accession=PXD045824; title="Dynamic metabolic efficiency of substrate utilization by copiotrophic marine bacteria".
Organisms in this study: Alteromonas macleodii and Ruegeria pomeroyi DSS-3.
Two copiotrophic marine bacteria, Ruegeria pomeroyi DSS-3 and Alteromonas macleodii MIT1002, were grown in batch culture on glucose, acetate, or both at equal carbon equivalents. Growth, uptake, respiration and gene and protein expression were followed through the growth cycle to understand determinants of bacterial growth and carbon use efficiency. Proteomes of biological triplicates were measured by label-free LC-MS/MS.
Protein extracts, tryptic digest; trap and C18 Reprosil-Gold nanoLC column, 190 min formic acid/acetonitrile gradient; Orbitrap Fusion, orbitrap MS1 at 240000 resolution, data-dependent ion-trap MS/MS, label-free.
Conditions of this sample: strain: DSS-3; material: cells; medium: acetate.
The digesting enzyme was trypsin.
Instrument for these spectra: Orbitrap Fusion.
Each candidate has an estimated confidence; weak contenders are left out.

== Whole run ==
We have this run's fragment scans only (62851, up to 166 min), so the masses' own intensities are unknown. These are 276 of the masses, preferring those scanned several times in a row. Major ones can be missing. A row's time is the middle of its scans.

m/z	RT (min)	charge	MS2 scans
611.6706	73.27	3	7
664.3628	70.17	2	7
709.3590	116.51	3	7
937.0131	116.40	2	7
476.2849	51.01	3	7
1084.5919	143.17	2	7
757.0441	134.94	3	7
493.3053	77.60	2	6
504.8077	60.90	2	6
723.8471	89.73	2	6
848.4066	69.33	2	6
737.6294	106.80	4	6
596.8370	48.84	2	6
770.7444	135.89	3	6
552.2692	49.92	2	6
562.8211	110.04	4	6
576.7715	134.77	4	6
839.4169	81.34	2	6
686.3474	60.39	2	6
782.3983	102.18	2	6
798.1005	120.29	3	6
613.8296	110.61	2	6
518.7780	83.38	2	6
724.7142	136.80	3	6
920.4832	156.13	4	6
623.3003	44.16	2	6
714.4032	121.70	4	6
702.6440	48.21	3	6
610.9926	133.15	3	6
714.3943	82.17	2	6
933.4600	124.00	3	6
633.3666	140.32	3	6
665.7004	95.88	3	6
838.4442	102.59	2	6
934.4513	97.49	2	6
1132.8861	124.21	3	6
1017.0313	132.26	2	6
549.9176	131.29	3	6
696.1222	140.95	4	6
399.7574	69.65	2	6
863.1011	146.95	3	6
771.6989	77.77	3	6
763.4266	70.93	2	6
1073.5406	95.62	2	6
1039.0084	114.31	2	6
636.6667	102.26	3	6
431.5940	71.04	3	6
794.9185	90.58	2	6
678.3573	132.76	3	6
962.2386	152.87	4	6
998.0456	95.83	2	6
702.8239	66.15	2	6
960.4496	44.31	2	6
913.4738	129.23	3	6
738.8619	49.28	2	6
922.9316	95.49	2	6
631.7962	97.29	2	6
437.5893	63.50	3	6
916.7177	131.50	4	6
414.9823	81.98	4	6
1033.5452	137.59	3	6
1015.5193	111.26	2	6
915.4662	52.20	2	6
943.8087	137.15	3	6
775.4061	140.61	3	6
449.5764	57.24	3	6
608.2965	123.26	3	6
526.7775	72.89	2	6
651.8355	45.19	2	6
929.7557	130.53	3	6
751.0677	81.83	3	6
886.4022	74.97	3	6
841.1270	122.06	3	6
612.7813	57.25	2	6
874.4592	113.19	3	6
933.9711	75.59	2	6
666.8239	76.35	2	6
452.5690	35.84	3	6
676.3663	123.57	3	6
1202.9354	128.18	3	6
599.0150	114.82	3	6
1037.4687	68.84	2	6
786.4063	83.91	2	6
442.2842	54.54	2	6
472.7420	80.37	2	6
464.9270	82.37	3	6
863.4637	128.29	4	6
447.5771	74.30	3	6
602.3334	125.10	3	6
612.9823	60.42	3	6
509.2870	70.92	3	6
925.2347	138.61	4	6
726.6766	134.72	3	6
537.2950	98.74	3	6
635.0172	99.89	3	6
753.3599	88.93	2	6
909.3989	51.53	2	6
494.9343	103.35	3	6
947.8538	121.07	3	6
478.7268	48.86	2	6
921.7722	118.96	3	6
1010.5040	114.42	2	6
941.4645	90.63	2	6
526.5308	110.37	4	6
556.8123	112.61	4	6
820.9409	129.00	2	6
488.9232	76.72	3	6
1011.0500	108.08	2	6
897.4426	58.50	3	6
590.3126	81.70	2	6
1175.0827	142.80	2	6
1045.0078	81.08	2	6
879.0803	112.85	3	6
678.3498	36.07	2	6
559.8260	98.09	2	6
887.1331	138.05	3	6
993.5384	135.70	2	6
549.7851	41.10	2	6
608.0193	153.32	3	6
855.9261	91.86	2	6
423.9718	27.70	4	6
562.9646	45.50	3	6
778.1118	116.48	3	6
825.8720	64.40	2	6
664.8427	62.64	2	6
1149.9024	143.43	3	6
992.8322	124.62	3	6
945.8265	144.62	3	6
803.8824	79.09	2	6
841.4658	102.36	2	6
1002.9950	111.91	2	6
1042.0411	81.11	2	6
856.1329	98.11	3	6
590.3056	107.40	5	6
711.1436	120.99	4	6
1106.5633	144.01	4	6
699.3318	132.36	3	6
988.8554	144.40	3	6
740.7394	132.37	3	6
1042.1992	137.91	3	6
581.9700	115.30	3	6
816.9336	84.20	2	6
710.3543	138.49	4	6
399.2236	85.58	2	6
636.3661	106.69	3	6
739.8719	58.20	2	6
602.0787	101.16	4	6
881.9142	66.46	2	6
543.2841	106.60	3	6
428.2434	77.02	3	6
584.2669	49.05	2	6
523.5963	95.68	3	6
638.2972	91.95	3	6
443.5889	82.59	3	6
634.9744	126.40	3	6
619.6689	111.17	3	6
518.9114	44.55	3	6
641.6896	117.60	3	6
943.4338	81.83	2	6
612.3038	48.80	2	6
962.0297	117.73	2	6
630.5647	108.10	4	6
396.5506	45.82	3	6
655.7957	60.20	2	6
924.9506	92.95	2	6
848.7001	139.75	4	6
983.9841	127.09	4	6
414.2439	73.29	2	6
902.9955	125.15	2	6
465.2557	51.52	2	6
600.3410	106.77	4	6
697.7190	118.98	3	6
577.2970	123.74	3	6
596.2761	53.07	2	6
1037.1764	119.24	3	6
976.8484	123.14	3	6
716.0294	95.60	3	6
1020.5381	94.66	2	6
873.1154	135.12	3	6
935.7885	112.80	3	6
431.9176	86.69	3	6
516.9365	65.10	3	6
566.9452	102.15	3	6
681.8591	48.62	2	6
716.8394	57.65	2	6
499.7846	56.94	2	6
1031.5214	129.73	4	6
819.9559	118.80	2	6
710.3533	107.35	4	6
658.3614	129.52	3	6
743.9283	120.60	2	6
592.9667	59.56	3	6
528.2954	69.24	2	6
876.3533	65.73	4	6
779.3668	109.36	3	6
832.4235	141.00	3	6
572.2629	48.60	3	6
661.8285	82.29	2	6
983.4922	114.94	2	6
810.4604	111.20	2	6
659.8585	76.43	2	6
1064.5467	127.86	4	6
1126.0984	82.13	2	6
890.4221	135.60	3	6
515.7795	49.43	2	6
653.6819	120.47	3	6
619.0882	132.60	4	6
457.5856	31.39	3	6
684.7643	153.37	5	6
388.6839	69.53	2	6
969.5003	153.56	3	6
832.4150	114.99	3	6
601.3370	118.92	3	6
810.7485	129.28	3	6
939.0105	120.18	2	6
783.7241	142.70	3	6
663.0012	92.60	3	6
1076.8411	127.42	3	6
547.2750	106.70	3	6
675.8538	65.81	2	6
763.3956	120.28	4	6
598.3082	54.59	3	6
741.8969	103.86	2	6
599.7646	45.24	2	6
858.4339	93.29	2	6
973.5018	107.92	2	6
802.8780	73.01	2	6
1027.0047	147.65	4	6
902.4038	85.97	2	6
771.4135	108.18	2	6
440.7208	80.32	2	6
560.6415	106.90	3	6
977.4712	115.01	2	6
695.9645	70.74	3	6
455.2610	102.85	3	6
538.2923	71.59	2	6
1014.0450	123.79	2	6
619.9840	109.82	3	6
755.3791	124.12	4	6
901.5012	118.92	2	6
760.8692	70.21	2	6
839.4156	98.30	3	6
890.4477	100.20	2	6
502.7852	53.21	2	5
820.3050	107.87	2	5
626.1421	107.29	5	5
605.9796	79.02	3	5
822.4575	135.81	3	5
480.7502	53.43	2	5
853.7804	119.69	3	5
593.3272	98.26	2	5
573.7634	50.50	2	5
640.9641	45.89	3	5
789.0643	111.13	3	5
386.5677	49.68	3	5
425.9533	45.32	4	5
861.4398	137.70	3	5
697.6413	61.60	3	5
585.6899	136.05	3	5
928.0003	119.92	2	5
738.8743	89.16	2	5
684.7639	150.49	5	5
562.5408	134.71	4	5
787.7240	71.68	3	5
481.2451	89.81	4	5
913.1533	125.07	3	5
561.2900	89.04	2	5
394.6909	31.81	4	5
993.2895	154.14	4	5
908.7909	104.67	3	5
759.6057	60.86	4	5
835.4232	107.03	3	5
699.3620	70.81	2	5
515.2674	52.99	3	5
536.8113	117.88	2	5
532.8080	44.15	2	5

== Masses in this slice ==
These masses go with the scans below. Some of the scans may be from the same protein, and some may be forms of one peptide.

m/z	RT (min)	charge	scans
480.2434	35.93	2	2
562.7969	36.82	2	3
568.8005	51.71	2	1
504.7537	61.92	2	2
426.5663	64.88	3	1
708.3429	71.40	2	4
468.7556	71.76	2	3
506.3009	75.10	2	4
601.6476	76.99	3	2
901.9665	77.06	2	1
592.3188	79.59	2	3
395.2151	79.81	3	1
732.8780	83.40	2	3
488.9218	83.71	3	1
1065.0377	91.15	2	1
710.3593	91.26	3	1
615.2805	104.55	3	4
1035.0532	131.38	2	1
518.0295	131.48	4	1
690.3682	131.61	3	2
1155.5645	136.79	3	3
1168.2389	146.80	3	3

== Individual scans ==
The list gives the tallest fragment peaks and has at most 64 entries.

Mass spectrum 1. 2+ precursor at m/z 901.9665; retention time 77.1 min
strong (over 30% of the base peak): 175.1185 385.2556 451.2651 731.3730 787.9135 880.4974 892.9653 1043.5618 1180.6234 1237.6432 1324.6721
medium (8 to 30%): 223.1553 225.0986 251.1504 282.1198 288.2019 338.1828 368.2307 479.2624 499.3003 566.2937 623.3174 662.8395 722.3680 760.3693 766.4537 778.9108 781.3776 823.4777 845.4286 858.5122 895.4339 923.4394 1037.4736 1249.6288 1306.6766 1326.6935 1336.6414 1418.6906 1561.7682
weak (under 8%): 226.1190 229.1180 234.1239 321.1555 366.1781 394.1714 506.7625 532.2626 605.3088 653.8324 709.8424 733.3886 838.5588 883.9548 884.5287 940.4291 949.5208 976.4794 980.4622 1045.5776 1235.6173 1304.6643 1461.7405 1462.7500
Best match: IDLHSGHYGGPGLNPLR, confident
Assigned peaks: y1 175.1185 | internal-LH-28 223.1553 | internal-HS 225.0986 | b2 229.1180 | internal-LH 251.1504 | internal-HSG 282.1198 | y2 288.2019 | internal-LHS 338.1828 | internal-DLH 366.1781 | y3-17 368.2307 | y3 385.2556 | a4 451.2651 | b4 479.2624 | y4 499.3003 | b5 566.2937 | b6-18 605.3088 | b6 623.3174 | y13-18^2+ 653.8324 | y13^2+ 662.8395 | b14^2+ 709.8424 | y14-18^2+ 722.3680 | y14^2+ 731.3730 | b7 760.3693 | y7 766.4537 | y15-18^2+ 778.9108 | y15^2+ 787.9135 | y8 823.4777 | y16^2+ 845.4286 | y9 880.4974 | precursor-18^2+ 892.9653 | b8 923.4394 | b9 980.4622 | b10 1037.4736 | y10 1043.5618 | y11 1180.6234 | y12 1237.6432 | y13-18 1306.6766 | y13 1324.6721 | b14 1418.6906 | y14 1461.7405 | y14 isotope 1462.7500

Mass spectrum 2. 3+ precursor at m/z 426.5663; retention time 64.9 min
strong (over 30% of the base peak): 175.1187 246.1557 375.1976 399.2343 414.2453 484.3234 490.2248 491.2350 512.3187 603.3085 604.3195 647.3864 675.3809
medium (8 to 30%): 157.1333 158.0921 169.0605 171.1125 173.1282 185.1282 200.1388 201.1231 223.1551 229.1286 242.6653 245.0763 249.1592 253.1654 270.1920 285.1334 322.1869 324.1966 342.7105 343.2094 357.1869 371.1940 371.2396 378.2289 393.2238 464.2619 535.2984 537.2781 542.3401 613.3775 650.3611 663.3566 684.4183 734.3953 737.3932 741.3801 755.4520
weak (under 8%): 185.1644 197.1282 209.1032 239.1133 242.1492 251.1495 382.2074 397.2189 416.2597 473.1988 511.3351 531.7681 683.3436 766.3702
Best match: LREIYLDEAR, tentative; else LREIYIDEAR, tentative
Leucine and isoleucine cannot be told apart here.
Assigned peaks, assuming the first: y1-17 158.0921 | y1 175.1187 | y2-17 229.1286 | internal-DE 245.0763 | y2 246.1557 | b2-17 253.1654 | b2 270.1920 | y3-18 357.1869 | a3 371.2396 | y3 375.1976 | b3-17 382.2074 | b3 399.2343 | y4-17 473.1988 | a4 484.3234 | y4 490.2248 | b4 512.3187 | y5 603.3085 | a5 647.3864 | b5 675.3809 | y6 766.3702
Another precursor seems to contribute: AIHAAAQALVAAAKPAAR (4+, m/z 426.00): b2 185.1282 | b3 322.1869 | b4 393.2238 | y4 414.2453 | b5 464.2619 | b6 535.2984 | y5 542.3401 | y6 613.3775 | b7 663.3566 | y7 684.4183 | b8 734.3953 | y8 755.4520

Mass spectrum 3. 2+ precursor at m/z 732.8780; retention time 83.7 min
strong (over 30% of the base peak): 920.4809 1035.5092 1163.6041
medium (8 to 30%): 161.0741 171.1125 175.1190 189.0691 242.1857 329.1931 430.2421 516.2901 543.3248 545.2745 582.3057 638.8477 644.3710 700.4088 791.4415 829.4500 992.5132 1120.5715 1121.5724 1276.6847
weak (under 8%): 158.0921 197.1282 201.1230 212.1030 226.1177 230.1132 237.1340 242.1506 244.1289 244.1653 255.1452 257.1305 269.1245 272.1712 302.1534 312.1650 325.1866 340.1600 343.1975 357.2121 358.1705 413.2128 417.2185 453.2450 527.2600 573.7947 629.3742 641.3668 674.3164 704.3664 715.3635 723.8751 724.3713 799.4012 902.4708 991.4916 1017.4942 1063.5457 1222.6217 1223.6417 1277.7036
Best match: GMLKDEFTITGPR, confident
Assigned peaks: y1-17 158.0921 | a2 161.0741 | y1 175.1190 | b2 189.0691 | internal-LK 242.1857 | internal-KD 244.1289 | y2-17 255.1452 | y2 272.1712 | b3 302.1534 | y3-17 312.1650 | y3 329.1931 | internal-LKD 357.2121 | y4-17 413.2128 | b5-18 527.2600 | y5 543.3248 | b5 545.2745 | y10-17^2+ 573.7947 | y10^2+ 582.3057 | y11^2+ 638.8477 | y6 644.3710 | b6 674.3164 | y12^2+ 704.3664 | precursor-18^2+ 723.8751 | precursor-17^2+ 724.3713 | y7 791.4415 | y8-18 902.4708 | y8 920.4809 | b9 1035.5092 | y10 1163.6041 | y11 1276.6847

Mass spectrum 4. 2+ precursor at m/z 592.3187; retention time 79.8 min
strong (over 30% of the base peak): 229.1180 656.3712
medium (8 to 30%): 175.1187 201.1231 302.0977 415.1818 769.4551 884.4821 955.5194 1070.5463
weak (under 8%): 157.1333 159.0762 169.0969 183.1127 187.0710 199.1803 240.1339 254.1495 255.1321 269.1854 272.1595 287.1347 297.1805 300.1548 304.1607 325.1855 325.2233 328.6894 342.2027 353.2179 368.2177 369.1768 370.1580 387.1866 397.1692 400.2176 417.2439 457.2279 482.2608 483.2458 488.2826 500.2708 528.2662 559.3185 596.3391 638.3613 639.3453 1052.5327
Best match: IDADLPAAIER, confident
Assigned peaks: internal-DA-28 159.0762 | internal-PA 169.0969 | y1 175.1187 | internal-DA 187.0710 | a2 201.1231 | b2 229.1180 | internal-PAA 240.1339 | a3 272.1595 | y2-17 287.1347 | b3 300.1548 | internal-DAD 302.0977 | y2 304.1607 | y6^2+ 328.6894 | internal-LPAA 353.2179 | a4 387.1866 | b4-18 397.1692 | y3-17 400.2176 | b4 415.1818 | y3 417.2439 | internal-PAAIE 482.2608 | y4 488.2826 | a5 500.2708 | b5 528.2662 | y5 559.3185 | y6-18 638.3613 | y6-17 639.3453 | y6 656.3712 | y7 769.4551 | y8 884.4821 | y9 955.5194 | y10-18 1052.5327 | y10 1070.5463

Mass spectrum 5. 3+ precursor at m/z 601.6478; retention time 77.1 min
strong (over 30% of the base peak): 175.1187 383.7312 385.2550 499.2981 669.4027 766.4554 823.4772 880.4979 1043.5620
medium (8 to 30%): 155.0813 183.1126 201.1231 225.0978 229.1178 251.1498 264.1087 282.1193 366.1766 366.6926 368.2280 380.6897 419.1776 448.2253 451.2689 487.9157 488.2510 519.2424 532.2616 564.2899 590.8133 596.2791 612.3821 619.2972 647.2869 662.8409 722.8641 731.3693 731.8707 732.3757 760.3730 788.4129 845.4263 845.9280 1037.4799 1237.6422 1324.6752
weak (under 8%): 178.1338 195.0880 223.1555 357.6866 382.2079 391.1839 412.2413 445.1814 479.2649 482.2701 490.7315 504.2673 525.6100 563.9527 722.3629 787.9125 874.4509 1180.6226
The same neutral mass as scan 1, at another charge and at about the same time. Recurring here: that scan's y10, y11, y12, y13, y13^2+, y14^2+, y15^2+ and y16^2+.
Best match: IDLHSGHYGGPGLNPLR, confident
Assigned peaks: internal-GP 155.0813 | y1 175.1187 | internal-GH 195.0880 | a2 201.1231 | internal-LH-28 223.1555 | internal-HS 225.0978 | b2 229.1178 | internal-LH 251.1498 | internal-HSG-18 264.1087 | internal-HSG 282.1193 | internal-DLH 366.1766 | y3-17 368.2280 | b7^2+ 380.6897 | internal-PGLN 382.2079 | y7^2+ 383.7312 | y3 385.2550 | y8^2+ 412.2413 | internal-HSGH 419.1776 | internal-SGHY 445.1814 | a4 451.2689 | b4 479.2649 | y4-17 482.2701 | y14^3+ 487.9157 | y14^3+ isotope 488.2510 | b9^2+ 490.7315 | y4 499.2981 | b10^2+ 519.2424 | y15^3+ 525.6100 | y16^3+ 563.9527 | y16^3+ isotope 564.2899 | y11^2+ 590.8133 | b12^2+ 596.2791 | y5 612.3821 | y13^2+ 662.8409 | y6 669.4027 | y14-18^2+ 722.3629 | y14-18^2+ isotope 722.8641 | y14^2+ 731.3693 | y14^2+ isotope 731.8707 | a7 732.3757 | b7 760.3730 | y7 766.4554 | y15^2+ 787.9125 | y15^2+ isotope 788.4129 | y8 823.4772 | y16^2+ 845.4263 | y16^2+ isotope 845.9280 | y9 880.4979 | b10 1037.4799 | y10 1043.5620 | y11 1180.6226 | y12 1237.6422 | y13 1324.6752

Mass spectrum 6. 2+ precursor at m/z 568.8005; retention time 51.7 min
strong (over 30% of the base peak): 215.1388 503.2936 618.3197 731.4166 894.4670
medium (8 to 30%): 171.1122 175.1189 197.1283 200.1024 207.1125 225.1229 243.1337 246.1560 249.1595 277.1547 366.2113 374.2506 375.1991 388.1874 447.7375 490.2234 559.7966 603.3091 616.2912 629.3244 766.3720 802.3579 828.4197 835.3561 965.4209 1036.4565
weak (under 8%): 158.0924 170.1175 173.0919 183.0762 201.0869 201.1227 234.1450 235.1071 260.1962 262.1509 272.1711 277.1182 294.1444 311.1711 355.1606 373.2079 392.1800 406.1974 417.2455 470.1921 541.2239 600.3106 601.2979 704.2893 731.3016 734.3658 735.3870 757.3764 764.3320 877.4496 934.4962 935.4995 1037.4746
Best match: EIYLDEARK, tentative; else EIYIDEARK, tentative
Leucine and isoleucine cannot be told apart here.
Assigned peaks, assuming the first: internal-EA-28 173.0919 | internal-EA-18 183.0762 | internal-EA 201.0869 | a2 215.1388 | b2-18 225.1229 | b2 243.1337 | internal-IY-28 249.1595 | internal-IY 277.1547 | y3 374.2506 | b3-18 388.1874 | internal-YLD 392.1800 | b3 406.1974 | y7^2+ 447.7375 | y4 503.2936 | precursor-18^2+ 559.7966 | y5-18 600.3106 | y5-17 601.2979 | b5-18 616.2912 | y5 618.3197 | y7-17 877.4496 | y7 894.4670

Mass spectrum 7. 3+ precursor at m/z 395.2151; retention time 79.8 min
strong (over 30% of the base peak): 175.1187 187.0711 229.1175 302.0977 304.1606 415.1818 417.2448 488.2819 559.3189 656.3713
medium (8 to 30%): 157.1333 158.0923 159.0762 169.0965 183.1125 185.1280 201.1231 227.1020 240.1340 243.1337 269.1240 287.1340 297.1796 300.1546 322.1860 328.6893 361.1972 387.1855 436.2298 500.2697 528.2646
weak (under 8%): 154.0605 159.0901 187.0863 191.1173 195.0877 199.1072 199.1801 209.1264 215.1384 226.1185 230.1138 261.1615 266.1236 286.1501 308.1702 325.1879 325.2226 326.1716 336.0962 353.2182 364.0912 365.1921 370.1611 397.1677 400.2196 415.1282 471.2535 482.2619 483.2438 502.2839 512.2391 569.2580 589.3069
The same neutral mass as scan 4, at another charge and at about the same time. The peaks in common include scan 4's b5, y1, y2, y3, y4, y5, y6 and y6^2+.
Best match: IDADLPAAIER, confident
Assigned peaks: internal-AI-28 157.1333 | y1-17 158.0923 | internal-DA-28 159.0762 | internal-PA 169.0965 | y1 175.1187 | internal-AI 185.1280 | internal-DA 187.0711 | a2 201.1231 | y3^2+ 209.1264 | internal-IE-28 215.1384 | b2 229.1175 | internal-PAA 240.1340 | internal-IE 243.1337 | y2-18 286.1501 | y2-17 287.1340 | b3 300.1546 | internal-DAD 302.0977 | y2 304.1606 | internal-DLP 326.1716 | y6^2+ 328.6893 | internal-LPAA 353.2182 | a4 387.1855 | b4-18 397.1677 | y3-17 400.2196 | b4 415.1818 | y3 417.2448 | y4-17 471.2535 | internal-PAAIE 482.2619 | y4 488.2819 | a5 500.2697 | b5 528.2646 | y5 559.3189 | y6 656.3713

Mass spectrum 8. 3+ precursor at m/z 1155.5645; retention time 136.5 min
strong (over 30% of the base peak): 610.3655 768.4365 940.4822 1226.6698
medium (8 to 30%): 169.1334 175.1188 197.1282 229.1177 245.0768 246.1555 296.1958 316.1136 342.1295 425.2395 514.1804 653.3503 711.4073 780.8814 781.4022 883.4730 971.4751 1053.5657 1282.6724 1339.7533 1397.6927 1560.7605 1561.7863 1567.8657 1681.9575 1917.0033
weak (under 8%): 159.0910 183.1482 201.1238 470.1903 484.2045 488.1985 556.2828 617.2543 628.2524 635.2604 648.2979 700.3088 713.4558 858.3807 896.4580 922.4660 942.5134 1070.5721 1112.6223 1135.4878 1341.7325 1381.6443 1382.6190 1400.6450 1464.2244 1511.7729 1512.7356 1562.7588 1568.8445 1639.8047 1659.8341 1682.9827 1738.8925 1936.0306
Best match: TADEAFTTSASAFVMPVVEIDGATLGDGTPGPIAR, fairly confident
Assigned peaks: internal-PV-28 169.1334 | y1 175.1188 | internal-PV 197.1282 | internal-VE-28 201.1238 | internal-VE 229.1177 | internal-DE 245.0768 | y2 246.1555 | internal-PVV 296.1958 | internal-ADE 316.1136 | internal-PVVE 425.2395 | b5-18 470.1903 | b5 488.1985 | y6 610.3655 | b6-18 617.2543 | b6 635.2604 | internal-PVVEID 653.3503 | y7 711.4073 | y8 768.4365 | y9 883.4730 | y10-18 922.4660 | y10 940.4822 | y11 1053.5657 | b12-18 1135.4878 | y14 1282.6724 | y15 1397.6927 | y17 1639.8047 | y18 1738.8925 | y20-18 1917.0033
Another precursor seems to contribute: QSADEVLDLLGVENNPILATAK (2+, m/z 1155.61): y7 713.4558 | b8 858.3807 | y12 1226.6698 | y13 1339.7533 | y15 1567.8657

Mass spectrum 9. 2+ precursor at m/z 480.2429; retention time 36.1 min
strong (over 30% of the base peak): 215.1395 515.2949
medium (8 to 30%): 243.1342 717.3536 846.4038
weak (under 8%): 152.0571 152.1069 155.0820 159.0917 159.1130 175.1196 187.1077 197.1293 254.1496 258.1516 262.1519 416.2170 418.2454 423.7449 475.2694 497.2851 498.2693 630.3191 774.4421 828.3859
Best match: LESDPGVSR, confident
Assigned peaks: internal-PG 155.0820 | internal-VS-28 159.1130 | y1 175.1196 | internal-VS 187.1077 | a2 215.1395 | b2 243.1342 | internal-PGV 254.1496 | y5^2+ 258.1516 | y2 262.1519 | y4 418.2454 | y5-18 497.2851 | y5-17 498.2693 | y5 515.2949 | y6 630.3191 | y7 717.3536 | y8-18 828.3859 | y8 846.4038

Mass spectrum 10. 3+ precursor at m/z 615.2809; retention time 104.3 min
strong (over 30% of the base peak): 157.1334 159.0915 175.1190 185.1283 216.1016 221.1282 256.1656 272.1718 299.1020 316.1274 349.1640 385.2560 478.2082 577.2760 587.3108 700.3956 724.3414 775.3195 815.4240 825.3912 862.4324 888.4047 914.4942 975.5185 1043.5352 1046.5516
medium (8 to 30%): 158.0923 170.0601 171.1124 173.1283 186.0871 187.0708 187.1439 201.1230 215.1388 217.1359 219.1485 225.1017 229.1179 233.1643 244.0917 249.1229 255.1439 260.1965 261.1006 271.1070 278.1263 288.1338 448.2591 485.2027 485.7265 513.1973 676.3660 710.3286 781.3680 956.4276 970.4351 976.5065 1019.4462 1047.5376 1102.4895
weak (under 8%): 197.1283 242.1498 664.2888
Best match: GSSDDKGQLMTFVEACR, confident
Assigned peaks: y1-17 158.0923 | y1 175.1190 | y2-17 261.1006 | y2 278.1263 | y3 349.1640 | y4 478.2082 | y5 577.2760 | y6 724.3414 | b8 775.3195 | y7 825.3912 | b9 888.4047 | y8 956.4276 | b10 1019.4462 | b11-18 1102.4895

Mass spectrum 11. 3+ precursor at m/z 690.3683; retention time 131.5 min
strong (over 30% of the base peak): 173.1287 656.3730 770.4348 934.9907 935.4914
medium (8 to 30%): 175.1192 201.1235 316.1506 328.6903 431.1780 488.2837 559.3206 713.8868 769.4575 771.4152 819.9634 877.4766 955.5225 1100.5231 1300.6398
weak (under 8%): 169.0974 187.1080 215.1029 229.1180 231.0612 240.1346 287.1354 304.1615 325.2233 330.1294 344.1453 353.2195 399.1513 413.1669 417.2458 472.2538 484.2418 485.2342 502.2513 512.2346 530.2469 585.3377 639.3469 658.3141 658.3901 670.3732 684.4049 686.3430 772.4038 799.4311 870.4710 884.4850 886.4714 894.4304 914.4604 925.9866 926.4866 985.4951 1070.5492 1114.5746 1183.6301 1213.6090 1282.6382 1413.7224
Relative to scan 7, the neutral mass is about 885.46 Da heavier. Recurring here: that scan's y1, y2, y3, y4, y5, y6 and y6^2+. Shifted by that mass: scan 7's b2 to 1114.5746 (b10 here), b4 to 1300.6398 (b12 here), b5 to 1413.7224 (b13 here).
Best match: SLDDVLSRIDADLPAAIER, confident
Assigned peaks: internal-PA 169.0974 | a2 173.1287 | y1 175.1192 | internal-DV-28 187.1080 | b2 201.1235 | internal-DV 215.1029 | internal-LD 229.1180 | internal-DD 231.0612 | internal-PAA 240.1346 | y2-17 287.1354 | y2 304.1615 | b3 316.1506 | y6^2+ 328.6903 | internal-DDV 330.1294 | internal-LDD 344.1453 | internal-LPAA 353.2195 | b4-18 413.1669 | y3 417.2458 | b4 431.1780 | internal-SRID 472.2538 | y4 488.2837 | a5 502.2513 | b5-18 512.2346 | b5 530.2469 | y5 559.3206 | y6-17 639.3469 | y6 656.3730 | y12^2+ 670.3732 | y13^2+ 713.8868 | y7 769.4575 | y14^2+ 770.4348 | y15^2+ 819.9634 | y16^2+ 877.4766 | y8 884.4850 | b8 886.4714 | y17-18^2+ 925.9866 | y17-18^2+ isotope 926.4866 | y17^2+ 934.9907 | y17^2+ isotope 935.4914 | y9 955.5225 | y10 1070.5492 | b10 1114.5746 | y11 1183.6301 | b12-18 1282.6382 | b12 1300.6398 | b13 1413.7224

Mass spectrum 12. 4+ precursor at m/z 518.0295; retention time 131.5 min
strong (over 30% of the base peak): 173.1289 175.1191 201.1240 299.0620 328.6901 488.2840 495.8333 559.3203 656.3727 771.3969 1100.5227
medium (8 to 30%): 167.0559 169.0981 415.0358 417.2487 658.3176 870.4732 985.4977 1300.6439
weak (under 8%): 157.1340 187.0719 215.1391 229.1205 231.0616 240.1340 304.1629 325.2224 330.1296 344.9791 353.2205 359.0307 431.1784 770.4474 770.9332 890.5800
Same neutral mass as scan 11, in a different charge state and at about the same time. The peaks in common include that scan's b12, y1, y2, y3, y4, y5, y6 and y6^2+.
Best match: SLDDVLSRIDADLPAAIER, fairly confident
Assigned peaks: internal-PA 169.0981 | a2 173.1289 | y1 175.1191 | internal-DA 187.0719 | b2 201.1240 | internal-LD 229.1205 | internal-DD 231.0616 | internal-PAA 240.1340 | y2 304.1629 | y6^2+ 328.6901 | internal-DDV 330.1296 | internal-LPAA 353.2205 | y3 417.2487 | b4 431.1784 | y4 488.2840 | y5 559.3203 | y6 656.3727 | b12 1300.6439

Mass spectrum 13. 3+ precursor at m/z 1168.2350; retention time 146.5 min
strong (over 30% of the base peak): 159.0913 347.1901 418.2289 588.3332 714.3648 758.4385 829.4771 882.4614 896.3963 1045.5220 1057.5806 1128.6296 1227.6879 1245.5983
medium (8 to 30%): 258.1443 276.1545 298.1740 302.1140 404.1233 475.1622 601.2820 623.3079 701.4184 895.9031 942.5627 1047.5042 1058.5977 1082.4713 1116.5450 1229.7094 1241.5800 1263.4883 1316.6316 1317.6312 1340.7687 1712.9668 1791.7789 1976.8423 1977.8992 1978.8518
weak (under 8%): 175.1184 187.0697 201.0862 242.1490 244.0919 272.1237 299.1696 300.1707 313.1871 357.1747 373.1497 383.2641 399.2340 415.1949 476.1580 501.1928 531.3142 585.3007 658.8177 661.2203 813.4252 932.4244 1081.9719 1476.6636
Best match: IPSISTDPAYAEAC(cam)DQAADWLVADLAGIGIAAEK, confident
Assigned peaks: imm(W) 159.0913 | internal-AD 187.0697 | internal-AE 201.0862 | internal-LAG 242.1490 | internal-DQ 244.0919 | y2-18 258.1443 | internal-AEA 272.1237 | y2 276.1545 | b3 298.1740 | internal-AGIG 299.1696 | internal-WL 300.1707 | internal-DW 302.1140 | internal-GIAA 313.1871 | y3 347.1901 | internal-DLAG 357.1747 | internal-ADW 373.1497 | internal-C(cam)DQ 404.1233 | internal-DWL 415.1949 | y4 418.2289 | internal-AC(cam)DQ 475.1622 | y5 531.3142 | y6 588.3332 | internal-PSISTD 601.2820 | y7 701.4184 | b7 714.3648 | y8 758.4385 | y9 829.4771 | b9 882.4614 | y10 942.5627 | b10 1045.5220 | y11 1057.5806 | b11 1116.5450 | y12 1128.6296 | y13 1227.6879 | b12 1245.5983 | b13 1316.6316 | b13 isotope 1317.6312 | y14 1340.7687 | b14 1476.6636 | b19 1976.8423

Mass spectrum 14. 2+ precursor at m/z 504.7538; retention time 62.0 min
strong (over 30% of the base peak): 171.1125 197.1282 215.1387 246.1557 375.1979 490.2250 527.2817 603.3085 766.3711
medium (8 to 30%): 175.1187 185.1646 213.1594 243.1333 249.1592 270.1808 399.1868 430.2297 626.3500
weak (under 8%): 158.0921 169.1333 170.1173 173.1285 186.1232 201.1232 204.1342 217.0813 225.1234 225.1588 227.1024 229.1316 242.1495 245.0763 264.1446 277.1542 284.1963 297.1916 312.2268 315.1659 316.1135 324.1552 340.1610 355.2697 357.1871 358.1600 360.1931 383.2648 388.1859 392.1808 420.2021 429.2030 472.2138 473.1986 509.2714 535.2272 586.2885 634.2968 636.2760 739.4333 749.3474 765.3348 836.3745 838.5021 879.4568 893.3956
Best match: EIYLDEAR, tentative; else EIYIDEAR, tentative
Leucine and isoleucine cannot be told apart here.
Assigned peaks, assuming the first: y1-17 158.0921 | y1 175.1187 | a2 215.1387 | internal-DE-28 217.0813 | b2-18 225.1234 | y2-17 229.1316 | b2 243.1333 | internal-DE 245.0763 | y2 246.1557 | internal-IY-28 249.1592 | internal-IY 277.1542 | internal-DEA 316.1135 | y3-18 357.1871 | internal-LDE 358.1600 | y3 375.1979 | b3-18 388.1859 | internal-YLD 392.1808 | y4-18 472.2138 | y4-17 473.1986 | y4 490.2250 | y5 603.3085 | y6-17 749.3474 | y6 766.3711 | y7 879.4568
Another precursor seems to contribute: VAVIVPPEGK (2+, m/z 504.81): b2 171.1125 | y2 204.1342 | b3 270.1808 | b4 383.2648 | y4 430.2297 | y5 527.2817 | y6 626.3500 | y7 739.4333 | y8 838.5021

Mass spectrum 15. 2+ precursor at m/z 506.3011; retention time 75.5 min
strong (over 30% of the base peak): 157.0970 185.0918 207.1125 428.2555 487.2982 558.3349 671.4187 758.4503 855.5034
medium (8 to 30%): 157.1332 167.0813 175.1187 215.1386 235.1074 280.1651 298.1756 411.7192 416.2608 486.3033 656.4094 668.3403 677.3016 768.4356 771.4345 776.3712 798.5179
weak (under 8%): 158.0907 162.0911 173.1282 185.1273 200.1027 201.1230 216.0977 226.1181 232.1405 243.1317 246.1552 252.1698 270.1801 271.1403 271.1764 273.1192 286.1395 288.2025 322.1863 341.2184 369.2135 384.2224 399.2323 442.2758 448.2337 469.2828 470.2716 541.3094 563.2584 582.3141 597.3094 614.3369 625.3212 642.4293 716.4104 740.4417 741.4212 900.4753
Best match: GVPSIAAQLR, confident
Assigned peaks: b2 157.0970 | internal-IA-28 157.1332 | y1-17 158.0907 | internal-PS-18 167.0813 | internal-SI-28 173.1282 | y1 175.1187 | internal-PS 185.0918 | internal-IA 185.1273 | internal-AQ 200.1027 | internal-SI 201.1230 | internal-AAQ 271.1403 | y2-17 271.1764 | internal-PSI-18 280.1651 | y2 288.2025 | internal-PSI 298.1756 | internal-PSIA 369.2135 | internal-IAAQ 384.2224 | y3-17 399.2323 | y3 416.2608 | y8^2+ 428.2555 | y4-17 470.2716 | y4 487.2982 | y5-17 541.3094 | y5 558.3349 | y6 671.4187 | y7-18 740.4417 | y7-17 741.4212 | y7 758.4503 | y8 855.5034

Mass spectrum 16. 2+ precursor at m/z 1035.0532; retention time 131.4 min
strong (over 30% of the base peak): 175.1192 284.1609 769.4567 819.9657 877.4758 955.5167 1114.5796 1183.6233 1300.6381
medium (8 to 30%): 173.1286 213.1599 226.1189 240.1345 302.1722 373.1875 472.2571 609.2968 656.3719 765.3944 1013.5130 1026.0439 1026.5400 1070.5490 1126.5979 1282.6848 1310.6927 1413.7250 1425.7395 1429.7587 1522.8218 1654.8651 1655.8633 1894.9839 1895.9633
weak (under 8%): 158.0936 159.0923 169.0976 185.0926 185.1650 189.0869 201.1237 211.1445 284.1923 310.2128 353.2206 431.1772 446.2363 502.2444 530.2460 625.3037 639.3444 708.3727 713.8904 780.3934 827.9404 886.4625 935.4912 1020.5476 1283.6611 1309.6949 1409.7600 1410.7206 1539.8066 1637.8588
The same neutral mass as scan 12, at another charge and at about the same time. Recurring here: that scan's b2, b4, b12, y1 and y6.
Best match: SLDDVLSRIDADLPAAIER, fairly confident
Assigned peaks: y1-17 158.0936 | internal-PA 169.0976 | a2 173.1286 | y1 175.1192 | internal-VL-28 185.1650 | b2 201.1237 | internal-LP 211.1445 | internal-VL 213.1599 | internal-PAA 240.1345 | internal-LPAA 353.2206 | b4 431.1772 | b5 530.2460 | y6-17 639.3444 | y6 656.3719 | y13^2+ 713.8904 | y7 769.4567 | y15^2+ 819.9657 | y16^2+ 877.4758 | b8 886.4625 | y9 955.5167 | precursor-18^2+ 1026.0439 | precursor-17^2+ 1026.5400 | y10 1070.5490 | b10 1114.5796 | y11 1183.6233 | b12 1300.6381 | b13 1413.7250 | y14-17 1522.8218 | b18 1894.9839

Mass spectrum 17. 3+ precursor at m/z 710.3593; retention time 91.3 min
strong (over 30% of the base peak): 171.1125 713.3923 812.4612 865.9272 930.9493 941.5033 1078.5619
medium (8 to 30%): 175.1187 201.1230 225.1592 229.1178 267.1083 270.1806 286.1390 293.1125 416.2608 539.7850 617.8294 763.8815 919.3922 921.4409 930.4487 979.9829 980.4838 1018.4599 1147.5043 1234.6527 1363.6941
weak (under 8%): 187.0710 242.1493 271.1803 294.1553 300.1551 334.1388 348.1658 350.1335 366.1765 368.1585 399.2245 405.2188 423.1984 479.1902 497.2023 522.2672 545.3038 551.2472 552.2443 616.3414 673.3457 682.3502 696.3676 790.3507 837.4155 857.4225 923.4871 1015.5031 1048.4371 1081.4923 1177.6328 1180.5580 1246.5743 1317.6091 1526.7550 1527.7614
Best match: VAVEGFYEGVHEVPAEQLR, confident
Assigned peaks: b2 171.1125 | y1 175.1187 | internal-EG 187.0710 | internal-VE-28 201.1230 | internal-VE 229.1178 | internal-QL 242.1493 | internal-HE 267.1083 | b3 270.1806 | internal-VEG 286.1390 | internal-YE 293.1125 | internal-GVH 294.1553 | internal-AVE 300.1551 | internal-EGF 334.1388 | internal-VHE-18 348.1658 | internal-YEG 350.1335 | internal-VHE 366.1765 | internal-GFY 368.1585 | b4 399.2245 | y3 416.2608 | internal-EGVH 423.1984 | internal-EGFY 497.2023 | y9^2+ 539.7850 | y4 545.3038 | y5 616.3414 | y11^2+ 617.8294 | y12-18^2+ 673.3457 | y12^2+ 682.3502 | y6-17 696.3676 | y6 713.3923 | y13^2+ 763.8815 | y7 812.4612 | y14^2+ 837.4155 | y15^2+ 865.9272 | b17^2+ 921.4409 | y8-18 923.4871 | y16^2+ 930.4487 | y16^2+ isotope 930.9493 | y8 941.5033 | y17^2+ 979.9829 | y17^2+ isotope 980.4838 | y18^2+ 1015.5031 | y9 1078.5619 | y10 1177.6328 | y11 1234.6527 | b12 1317.6091 | y12 1363.6941 | y13 1526.7550 | y13 isotope 1527.7614

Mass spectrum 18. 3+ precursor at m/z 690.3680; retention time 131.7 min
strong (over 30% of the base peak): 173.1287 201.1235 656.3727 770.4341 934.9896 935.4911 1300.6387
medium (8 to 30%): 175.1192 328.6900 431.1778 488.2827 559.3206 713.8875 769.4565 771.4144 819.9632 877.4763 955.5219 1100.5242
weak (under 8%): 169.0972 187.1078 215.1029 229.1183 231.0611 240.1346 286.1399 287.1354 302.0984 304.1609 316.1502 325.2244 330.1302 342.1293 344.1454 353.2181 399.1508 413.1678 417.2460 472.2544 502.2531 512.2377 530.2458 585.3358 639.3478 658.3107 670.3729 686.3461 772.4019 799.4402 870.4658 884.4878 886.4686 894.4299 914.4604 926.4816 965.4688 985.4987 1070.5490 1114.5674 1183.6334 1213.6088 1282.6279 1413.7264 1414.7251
Same precursor as scan 11 and at about the same time. Shared peaks include that scan's y10, y11, y12^2+, y13^2+, y14^2+, y15^2+, y16^2+ and y17^2+.
Best match: SLDDVLSRIDADLPAAIER, confident
Assigned peaks: internal-PA 169.0972 | a2 173.1287 | y1 175.1192 | internal-DV-28 187.1078 | b2 201.1235 | internal-DV 215.1029 | internal-LD 229.1183 | internal-DD 231.0611 | internal-PAA 240.1346 | y2-17 287.1354 | internal-DAD 302.0984 | y2 304.1609 | b3 316.1502 | y6^2+ 328.6900 | internal-DDV 330.1302 | internal-LDD 344.1454 | internal-LPAA 353.2181 | b4-18 413.1678 | y3 417.2460 | b4 431.1778 | internal-SRID 472.2544 | y4 488.2827 | a5 502.2531 | b5-18 512.2377 | b5 530.2458 | y5 559.3206 | y6-17 639.3478 | y6 656.3727 | y12^2+ 670.3729 | y13^2+ 713.8875 | y7 769.4565 | y14^2+ 770.4341 | y15^2+ 819.9632 | y16^2+ 877.4763 | y8 884.4878 | b8 886.4686 | y17-17^2+ 926.4816 | y17^2+ 934.9896 | y17^2+ isotope 935.4911 | y9 955.5219 | y10 1070.5490 | b10 1114.5674 | y11 1183.6334 | b12-18 1282.6279 | b12 1300.6387 | b13 1413.7264 | b13 isotope 1414.7251

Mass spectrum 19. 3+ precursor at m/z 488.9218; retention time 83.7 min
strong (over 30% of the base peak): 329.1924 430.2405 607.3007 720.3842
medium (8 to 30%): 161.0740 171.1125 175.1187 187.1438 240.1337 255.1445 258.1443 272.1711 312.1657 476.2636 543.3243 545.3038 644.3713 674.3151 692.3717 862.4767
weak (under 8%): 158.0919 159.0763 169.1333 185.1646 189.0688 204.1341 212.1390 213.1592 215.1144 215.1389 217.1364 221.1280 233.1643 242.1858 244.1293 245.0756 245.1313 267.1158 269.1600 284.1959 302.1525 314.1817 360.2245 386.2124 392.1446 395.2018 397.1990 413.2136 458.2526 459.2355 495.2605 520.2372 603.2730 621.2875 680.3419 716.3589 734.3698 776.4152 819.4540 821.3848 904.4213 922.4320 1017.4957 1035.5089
Same neutral mass as scan 3, at another charge and at about the same time. Recurring here: that scan's b3, b6, b9, y1, y2, y3, y5 and y6.
Best match: GMLKDEFTITGPR, confident
Assigned peaks: y1-17 158.0919 | internal-TG 159.0763 | a2 161.0740 | y1 175.1187 | internal-TI-28 187.1438 | b2 189.0688 | internal-TI 215.1389 | internal-ML-28 217.1364 | internal-LK 242.1858 | internal-KD 244.1293 | internal-DE 245.0756 | internal-ML 245.1313 | y2-17 255.1445 | y2 272.1711 | b3 302.1525 | y3-17 312.1657 | y3 329.1924 | internal-DEF 392.1446 | internal-KDEF 520.2372 | y5 543.3243 | y6 644.3713 | b6 674.3151 | b7 821.3848 | b8-18 904.4213 | b8 922.4320 | b9-18 1017.4957 | b9 1035.5089

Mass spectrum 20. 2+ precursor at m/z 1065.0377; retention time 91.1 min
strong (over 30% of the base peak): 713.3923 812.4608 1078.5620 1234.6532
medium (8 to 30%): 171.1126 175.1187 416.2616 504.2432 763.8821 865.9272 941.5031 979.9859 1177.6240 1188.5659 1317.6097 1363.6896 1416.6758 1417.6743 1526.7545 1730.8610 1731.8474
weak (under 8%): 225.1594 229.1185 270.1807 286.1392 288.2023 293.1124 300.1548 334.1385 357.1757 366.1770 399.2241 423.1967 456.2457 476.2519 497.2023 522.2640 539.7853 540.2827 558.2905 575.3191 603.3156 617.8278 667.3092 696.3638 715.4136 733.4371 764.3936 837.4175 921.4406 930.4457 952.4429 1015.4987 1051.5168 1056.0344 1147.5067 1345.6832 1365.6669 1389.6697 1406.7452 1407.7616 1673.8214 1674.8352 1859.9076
The same neutral mass as scan 17, in a different charge state and at about the same time. Shared peaks include scan 17's y12, y13, y13^2+, y14^2+, y15^2+, y16^2+, y17^2+ and y18^2+.
Best match: VAVEGFYEGVHEVPAEQLR, confident
Assigned peaks: b2 171.1126 | y1 175.1187 | internal-VE 229.1185 | b3 270.1807 | internal-VEG 286.1392 | y2 288.2023 | internal-YE 293.1124 | internal-AVE 300.1548 | internal-EGF 334.1385 | internal-AVEG 357.1757 | internal-VHE 366.1770 | b4 399.2241 | y3 416.2616 | internal-EGVH 423.1967 | b5 456.2457 | internal-EGFY 497.2023 | y9^2+ 539.7853 | y9^2+ isotope 540.2827 | a6 575.3191 | b6 603.3156 | y11^2+ 617.8278 | y6-17 696.3638 | y6 713.3923 | y13^2+ 763.8821 | y7 812.4608 | y14^2+ 837.4175 | y15^2+ 865.9272 | b17^2+ 921.4406 | y16^2+ 930.4457 | y8 941.5031 | b9 952.4429 | y17^2+ 979.9859 | y18^2+ 1015.4987 | b10 1051.5168 | precursor-18^2+ 1056.0344 | y9 1078.5620 | y10 1177.6240 | b11 1188.5659 | y11 1234.6532 | b12 1317.6097 | y12-18 1345.6832 | y12 1363.6896 | b13 1416.6758 | b13 isotope 1417.6743 | y13 1526.7545 | y14 1673.8214 | y14 isotope 1674.8352 | y15 1730.8610 | y16 1859.9076

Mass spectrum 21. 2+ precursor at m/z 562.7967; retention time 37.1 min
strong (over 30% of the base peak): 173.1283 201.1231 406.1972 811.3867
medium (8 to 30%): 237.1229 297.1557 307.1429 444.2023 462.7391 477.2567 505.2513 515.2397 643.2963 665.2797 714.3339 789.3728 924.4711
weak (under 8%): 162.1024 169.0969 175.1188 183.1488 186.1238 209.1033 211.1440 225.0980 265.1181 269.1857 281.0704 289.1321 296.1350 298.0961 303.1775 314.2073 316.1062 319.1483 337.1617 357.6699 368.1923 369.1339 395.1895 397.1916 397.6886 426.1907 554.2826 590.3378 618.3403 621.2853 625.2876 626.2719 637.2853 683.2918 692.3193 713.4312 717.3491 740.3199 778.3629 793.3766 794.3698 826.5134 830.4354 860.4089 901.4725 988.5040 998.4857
Best match: TVIPAQAHC(cam)K, confident
Assigned peaks: internal-PA 169.0969 | a2 173.1283 | internal-IP-28 183.1488 | b2 201.1231 | internal-AH 209.1033 | internal-IP 211.1440 | y2-18 289.1321 | internal-PAQ 297.1557 | internal-HC(cam) 298.0961 | y2 307.1429 | b3 314.2073 | internal-QAH 337.1617 | y6^2+ 357.6699 | internal-PAQA 368.1923 | internal-AHC(cam) 369.1339 | y7^2+ 406.1972 | y3-18 426.1907 | y3 444.2023 | y8^2+ 462.7391 | internal-PAQAH 505.2513 | y4 515.2397 | precursor-17^2+ 554.2826 | y5-17 626.2719 | y5 643.2963 | internal-PAQAHC(cam) 665.2797 | y6 714.3339 | y7 811.3867 | y8 924.4711
Another precursor seems to contribute: HSALGVEEQR (2+, m/z 563.28): y1 175.1188 | b2 225.0980 | b3 296.1350 | y2 303.1775 | y6 717.3491 | y7 830.4354 | y8 901.4725 | y9 988.5040

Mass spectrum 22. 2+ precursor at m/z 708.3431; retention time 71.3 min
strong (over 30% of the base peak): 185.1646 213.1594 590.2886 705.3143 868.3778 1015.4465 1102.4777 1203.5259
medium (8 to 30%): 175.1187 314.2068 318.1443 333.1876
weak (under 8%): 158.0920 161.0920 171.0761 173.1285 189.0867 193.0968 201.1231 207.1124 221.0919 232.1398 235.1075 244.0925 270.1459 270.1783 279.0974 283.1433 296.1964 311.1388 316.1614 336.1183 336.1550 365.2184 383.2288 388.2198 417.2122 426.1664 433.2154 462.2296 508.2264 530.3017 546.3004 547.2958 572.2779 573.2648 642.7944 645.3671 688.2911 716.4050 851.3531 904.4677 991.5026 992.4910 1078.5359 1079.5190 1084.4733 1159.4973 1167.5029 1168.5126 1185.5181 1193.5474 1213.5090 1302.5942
Best match: IVTSFYDQETGR, confident
Assigned peaks: y1-17 158.0920 | internal-TS-28 161.0920 | internal-TS-18 171.0761 | internal-VT-28 173.1285 | y1 175.1187 | a2 185.1646 | internal-TS 189.0867 | internal-VT 201.1231 | internal-SF-28 207.1124 | b2 213.1594 | y2 232.1398 | internal-SF 235.1075 | internal-DQ 244.0925 | internal-YD 279.0974 | internal-FY-28 283.1433 | b3-18 296.1964 | internal-FY 311.1388 | b3 314.2068 | y3-17 316.1614 | internal-TSF-18 318.1443 | y3 333.1876 | internal-TSF 336.1550 | b4-18 383.2288 | internal-FYD 426.1664 | y4 462.2296 | y8^2+ 508.2264 | b5-18 530.3017 | y5-18 572.2779 | y5-17 573.2648 | y5 590.2886 | y11-18^2+ 642.7944 | y6-17 688.2911 | y6 705.3143 | y7-17 851.3531 | y7 868.3778 | y8 1015.4465 | y9-18 1084.4733 | y9 1102.4777 | y10-18 1185.5181 | y10 1203.5259 | y11 1302.5942

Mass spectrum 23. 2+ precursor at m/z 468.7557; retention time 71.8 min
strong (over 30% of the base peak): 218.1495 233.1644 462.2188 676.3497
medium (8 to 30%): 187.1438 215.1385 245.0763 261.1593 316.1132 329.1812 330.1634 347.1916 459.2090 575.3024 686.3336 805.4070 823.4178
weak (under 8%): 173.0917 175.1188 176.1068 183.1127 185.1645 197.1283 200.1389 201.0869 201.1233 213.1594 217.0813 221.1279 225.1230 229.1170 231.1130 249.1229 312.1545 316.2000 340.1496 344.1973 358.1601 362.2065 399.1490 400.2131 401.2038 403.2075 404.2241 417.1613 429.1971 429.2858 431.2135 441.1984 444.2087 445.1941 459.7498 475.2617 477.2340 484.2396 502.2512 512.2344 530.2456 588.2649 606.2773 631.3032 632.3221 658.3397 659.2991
Best match: LFTIDEAK, confident
Assigned peaks: internal-EA-28 173.0917 | internal-TI-28 187.1438 | internal-TI-18 197.1283 | y2-18 200.1389 | internal-EA 201.0869 | y2-17 201.1233 | internal-TI 215.1385 | internal-DE-28 217.0813 | y2 218.1495 | internal-FT-28 221.1279 | internal-ID 229.1170 | internal-FT-18 231.1130 | a2 233.1644 | internal-DE 245.0763 | internal-FT 249.1229 | b2 261.1593 | internal-DEA 316.1132 | y3-18 329.1812 | y3-17 330.1634 | internal-IDE-18 340.1496 | b3-18 344.1973 | y3 347.1916 | internal-IDE 358.1601 | b3 362.2065 | y7-18^2+ 403.2075 | internal-IDEA 429.1971 | y4-18 444.2087 | y4-17 445.1941 | internal-TIDE 459.2090 | precursor-18^2+ 459.7498 | y4 462.2188 | internal-FTID 477.2340 | y5 575.3024 | y6-18 658.3397 | y6 676.3497 | y7-18 805.4070 | y7 823.4178

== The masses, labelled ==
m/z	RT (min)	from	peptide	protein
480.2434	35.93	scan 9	LESDPGVSR	ABC transporter, permease protein (Q5LWA9)
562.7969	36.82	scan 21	TVIPAQAHC(cam)K	Peptidase, M20/M25/M40 family (Q5LQ96)
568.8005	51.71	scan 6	EIYLDEARK (I or L uncertain)	Probable branched-chain-amino-acid aminotransferase (Q5LMF9)
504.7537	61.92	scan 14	EIYLDEAR (I or L uncertain)	Probable branched-chain-amino-acid aminotransferase (Q5LMF9)
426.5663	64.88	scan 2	LREIYLDEAR (I or L uncertain)	Probable branched-chain-amino-acid aminotransferase (Q5LMF9)
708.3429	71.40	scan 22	IVTSFYDQETGR	Peptidase, M20/M25/M40 family (Q5LQ96)
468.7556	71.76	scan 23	LFTIDEAK	Probable branched-chain-amino-acid aminotransferase (Q5LMF9)
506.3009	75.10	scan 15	GVPSIAAQLR	Peptidase, M20/M25/M40 family (Q5LQ96)
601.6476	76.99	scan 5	IDLHSGHYGGPGLNPLR	Peptidase, M20/M25/M40 family (Q5LQ96)
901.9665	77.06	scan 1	IDLHSGHYGGPGLNPLR	Peptidase, M20/M25/M40 family (Q5LQ96)
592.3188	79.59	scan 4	IDADLPAAIER	Peptidase, M20/M25/M40 family (Q5LQ96)
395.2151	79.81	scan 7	IDADLPAAIER	Peptidase, M20/M25/M40 family (Q5LQ96)
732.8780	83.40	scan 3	GMLKDEFTITGPR	Peptidase, M20/M25/M40 family (Q5LQ96)
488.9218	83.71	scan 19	GMLKDEFTITGPR	Peptidase, M20/M25/M40 family (Q5LQ96)
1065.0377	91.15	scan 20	VAVEGFYEGVHEVPAEQLR	Peptidase, M20/M25/M40 family (Q5LQ96)
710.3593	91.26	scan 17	VAVEGFYEGVHEVPAEQLR	Peptidase, M20/M25/M40 family (Q5LQ96)
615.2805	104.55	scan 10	GSSDDKGQLMTFVEACR	Peptidase, M20/M25/M40 family (Q5LQ96)
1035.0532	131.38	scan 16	SLDDVLSRIDADLPAAIER	Peptidase, M20/M25/M40 family (Q5LQ96)
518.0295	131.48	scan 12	SLDDVLSRIDADLPAAIER	Peptidase, M20/M25/M40 family (Q5LQ96)
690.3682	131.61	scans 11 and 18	SLDDVLSRIDADLPAAIER	Peptidase, M20/M25/M40 family (Q5LQ96)
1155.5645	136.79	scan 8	TADEAFTTSASAFVMPVVEIDGATLGDGTPGPIAR	Probable branched-chain-amino-acid aminotransferase (Q5LMF9)
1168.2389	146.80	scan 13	IPSISTDPAYAEAC(cam)DQAADWLVADLAGIGIAAEK	Peptidase, M20/M25/M40 family (Q5LQ96)

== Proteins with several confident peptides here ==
- Scans 1, 3, 4, 5, 7, 10, 11, 12, 13, 15, 16, 17, 18, 19, 20, 21 and 22: 10 peptides of Peptidase, M20/M25/M40 family (SPO2597, Q5LQ96). These scans cover residues 2-20, 27-60, 122-138, 193-232, 237-267 and 322-331 of its 462 residues.
- Scans 2, 6, 8, 14 and 23: 5 peptides of Probable branched-chain-amino-acid aminotransferase (SPO3604, Q5LMF9). These scans cover residues 229-271 and 273-283 of its 286 residues.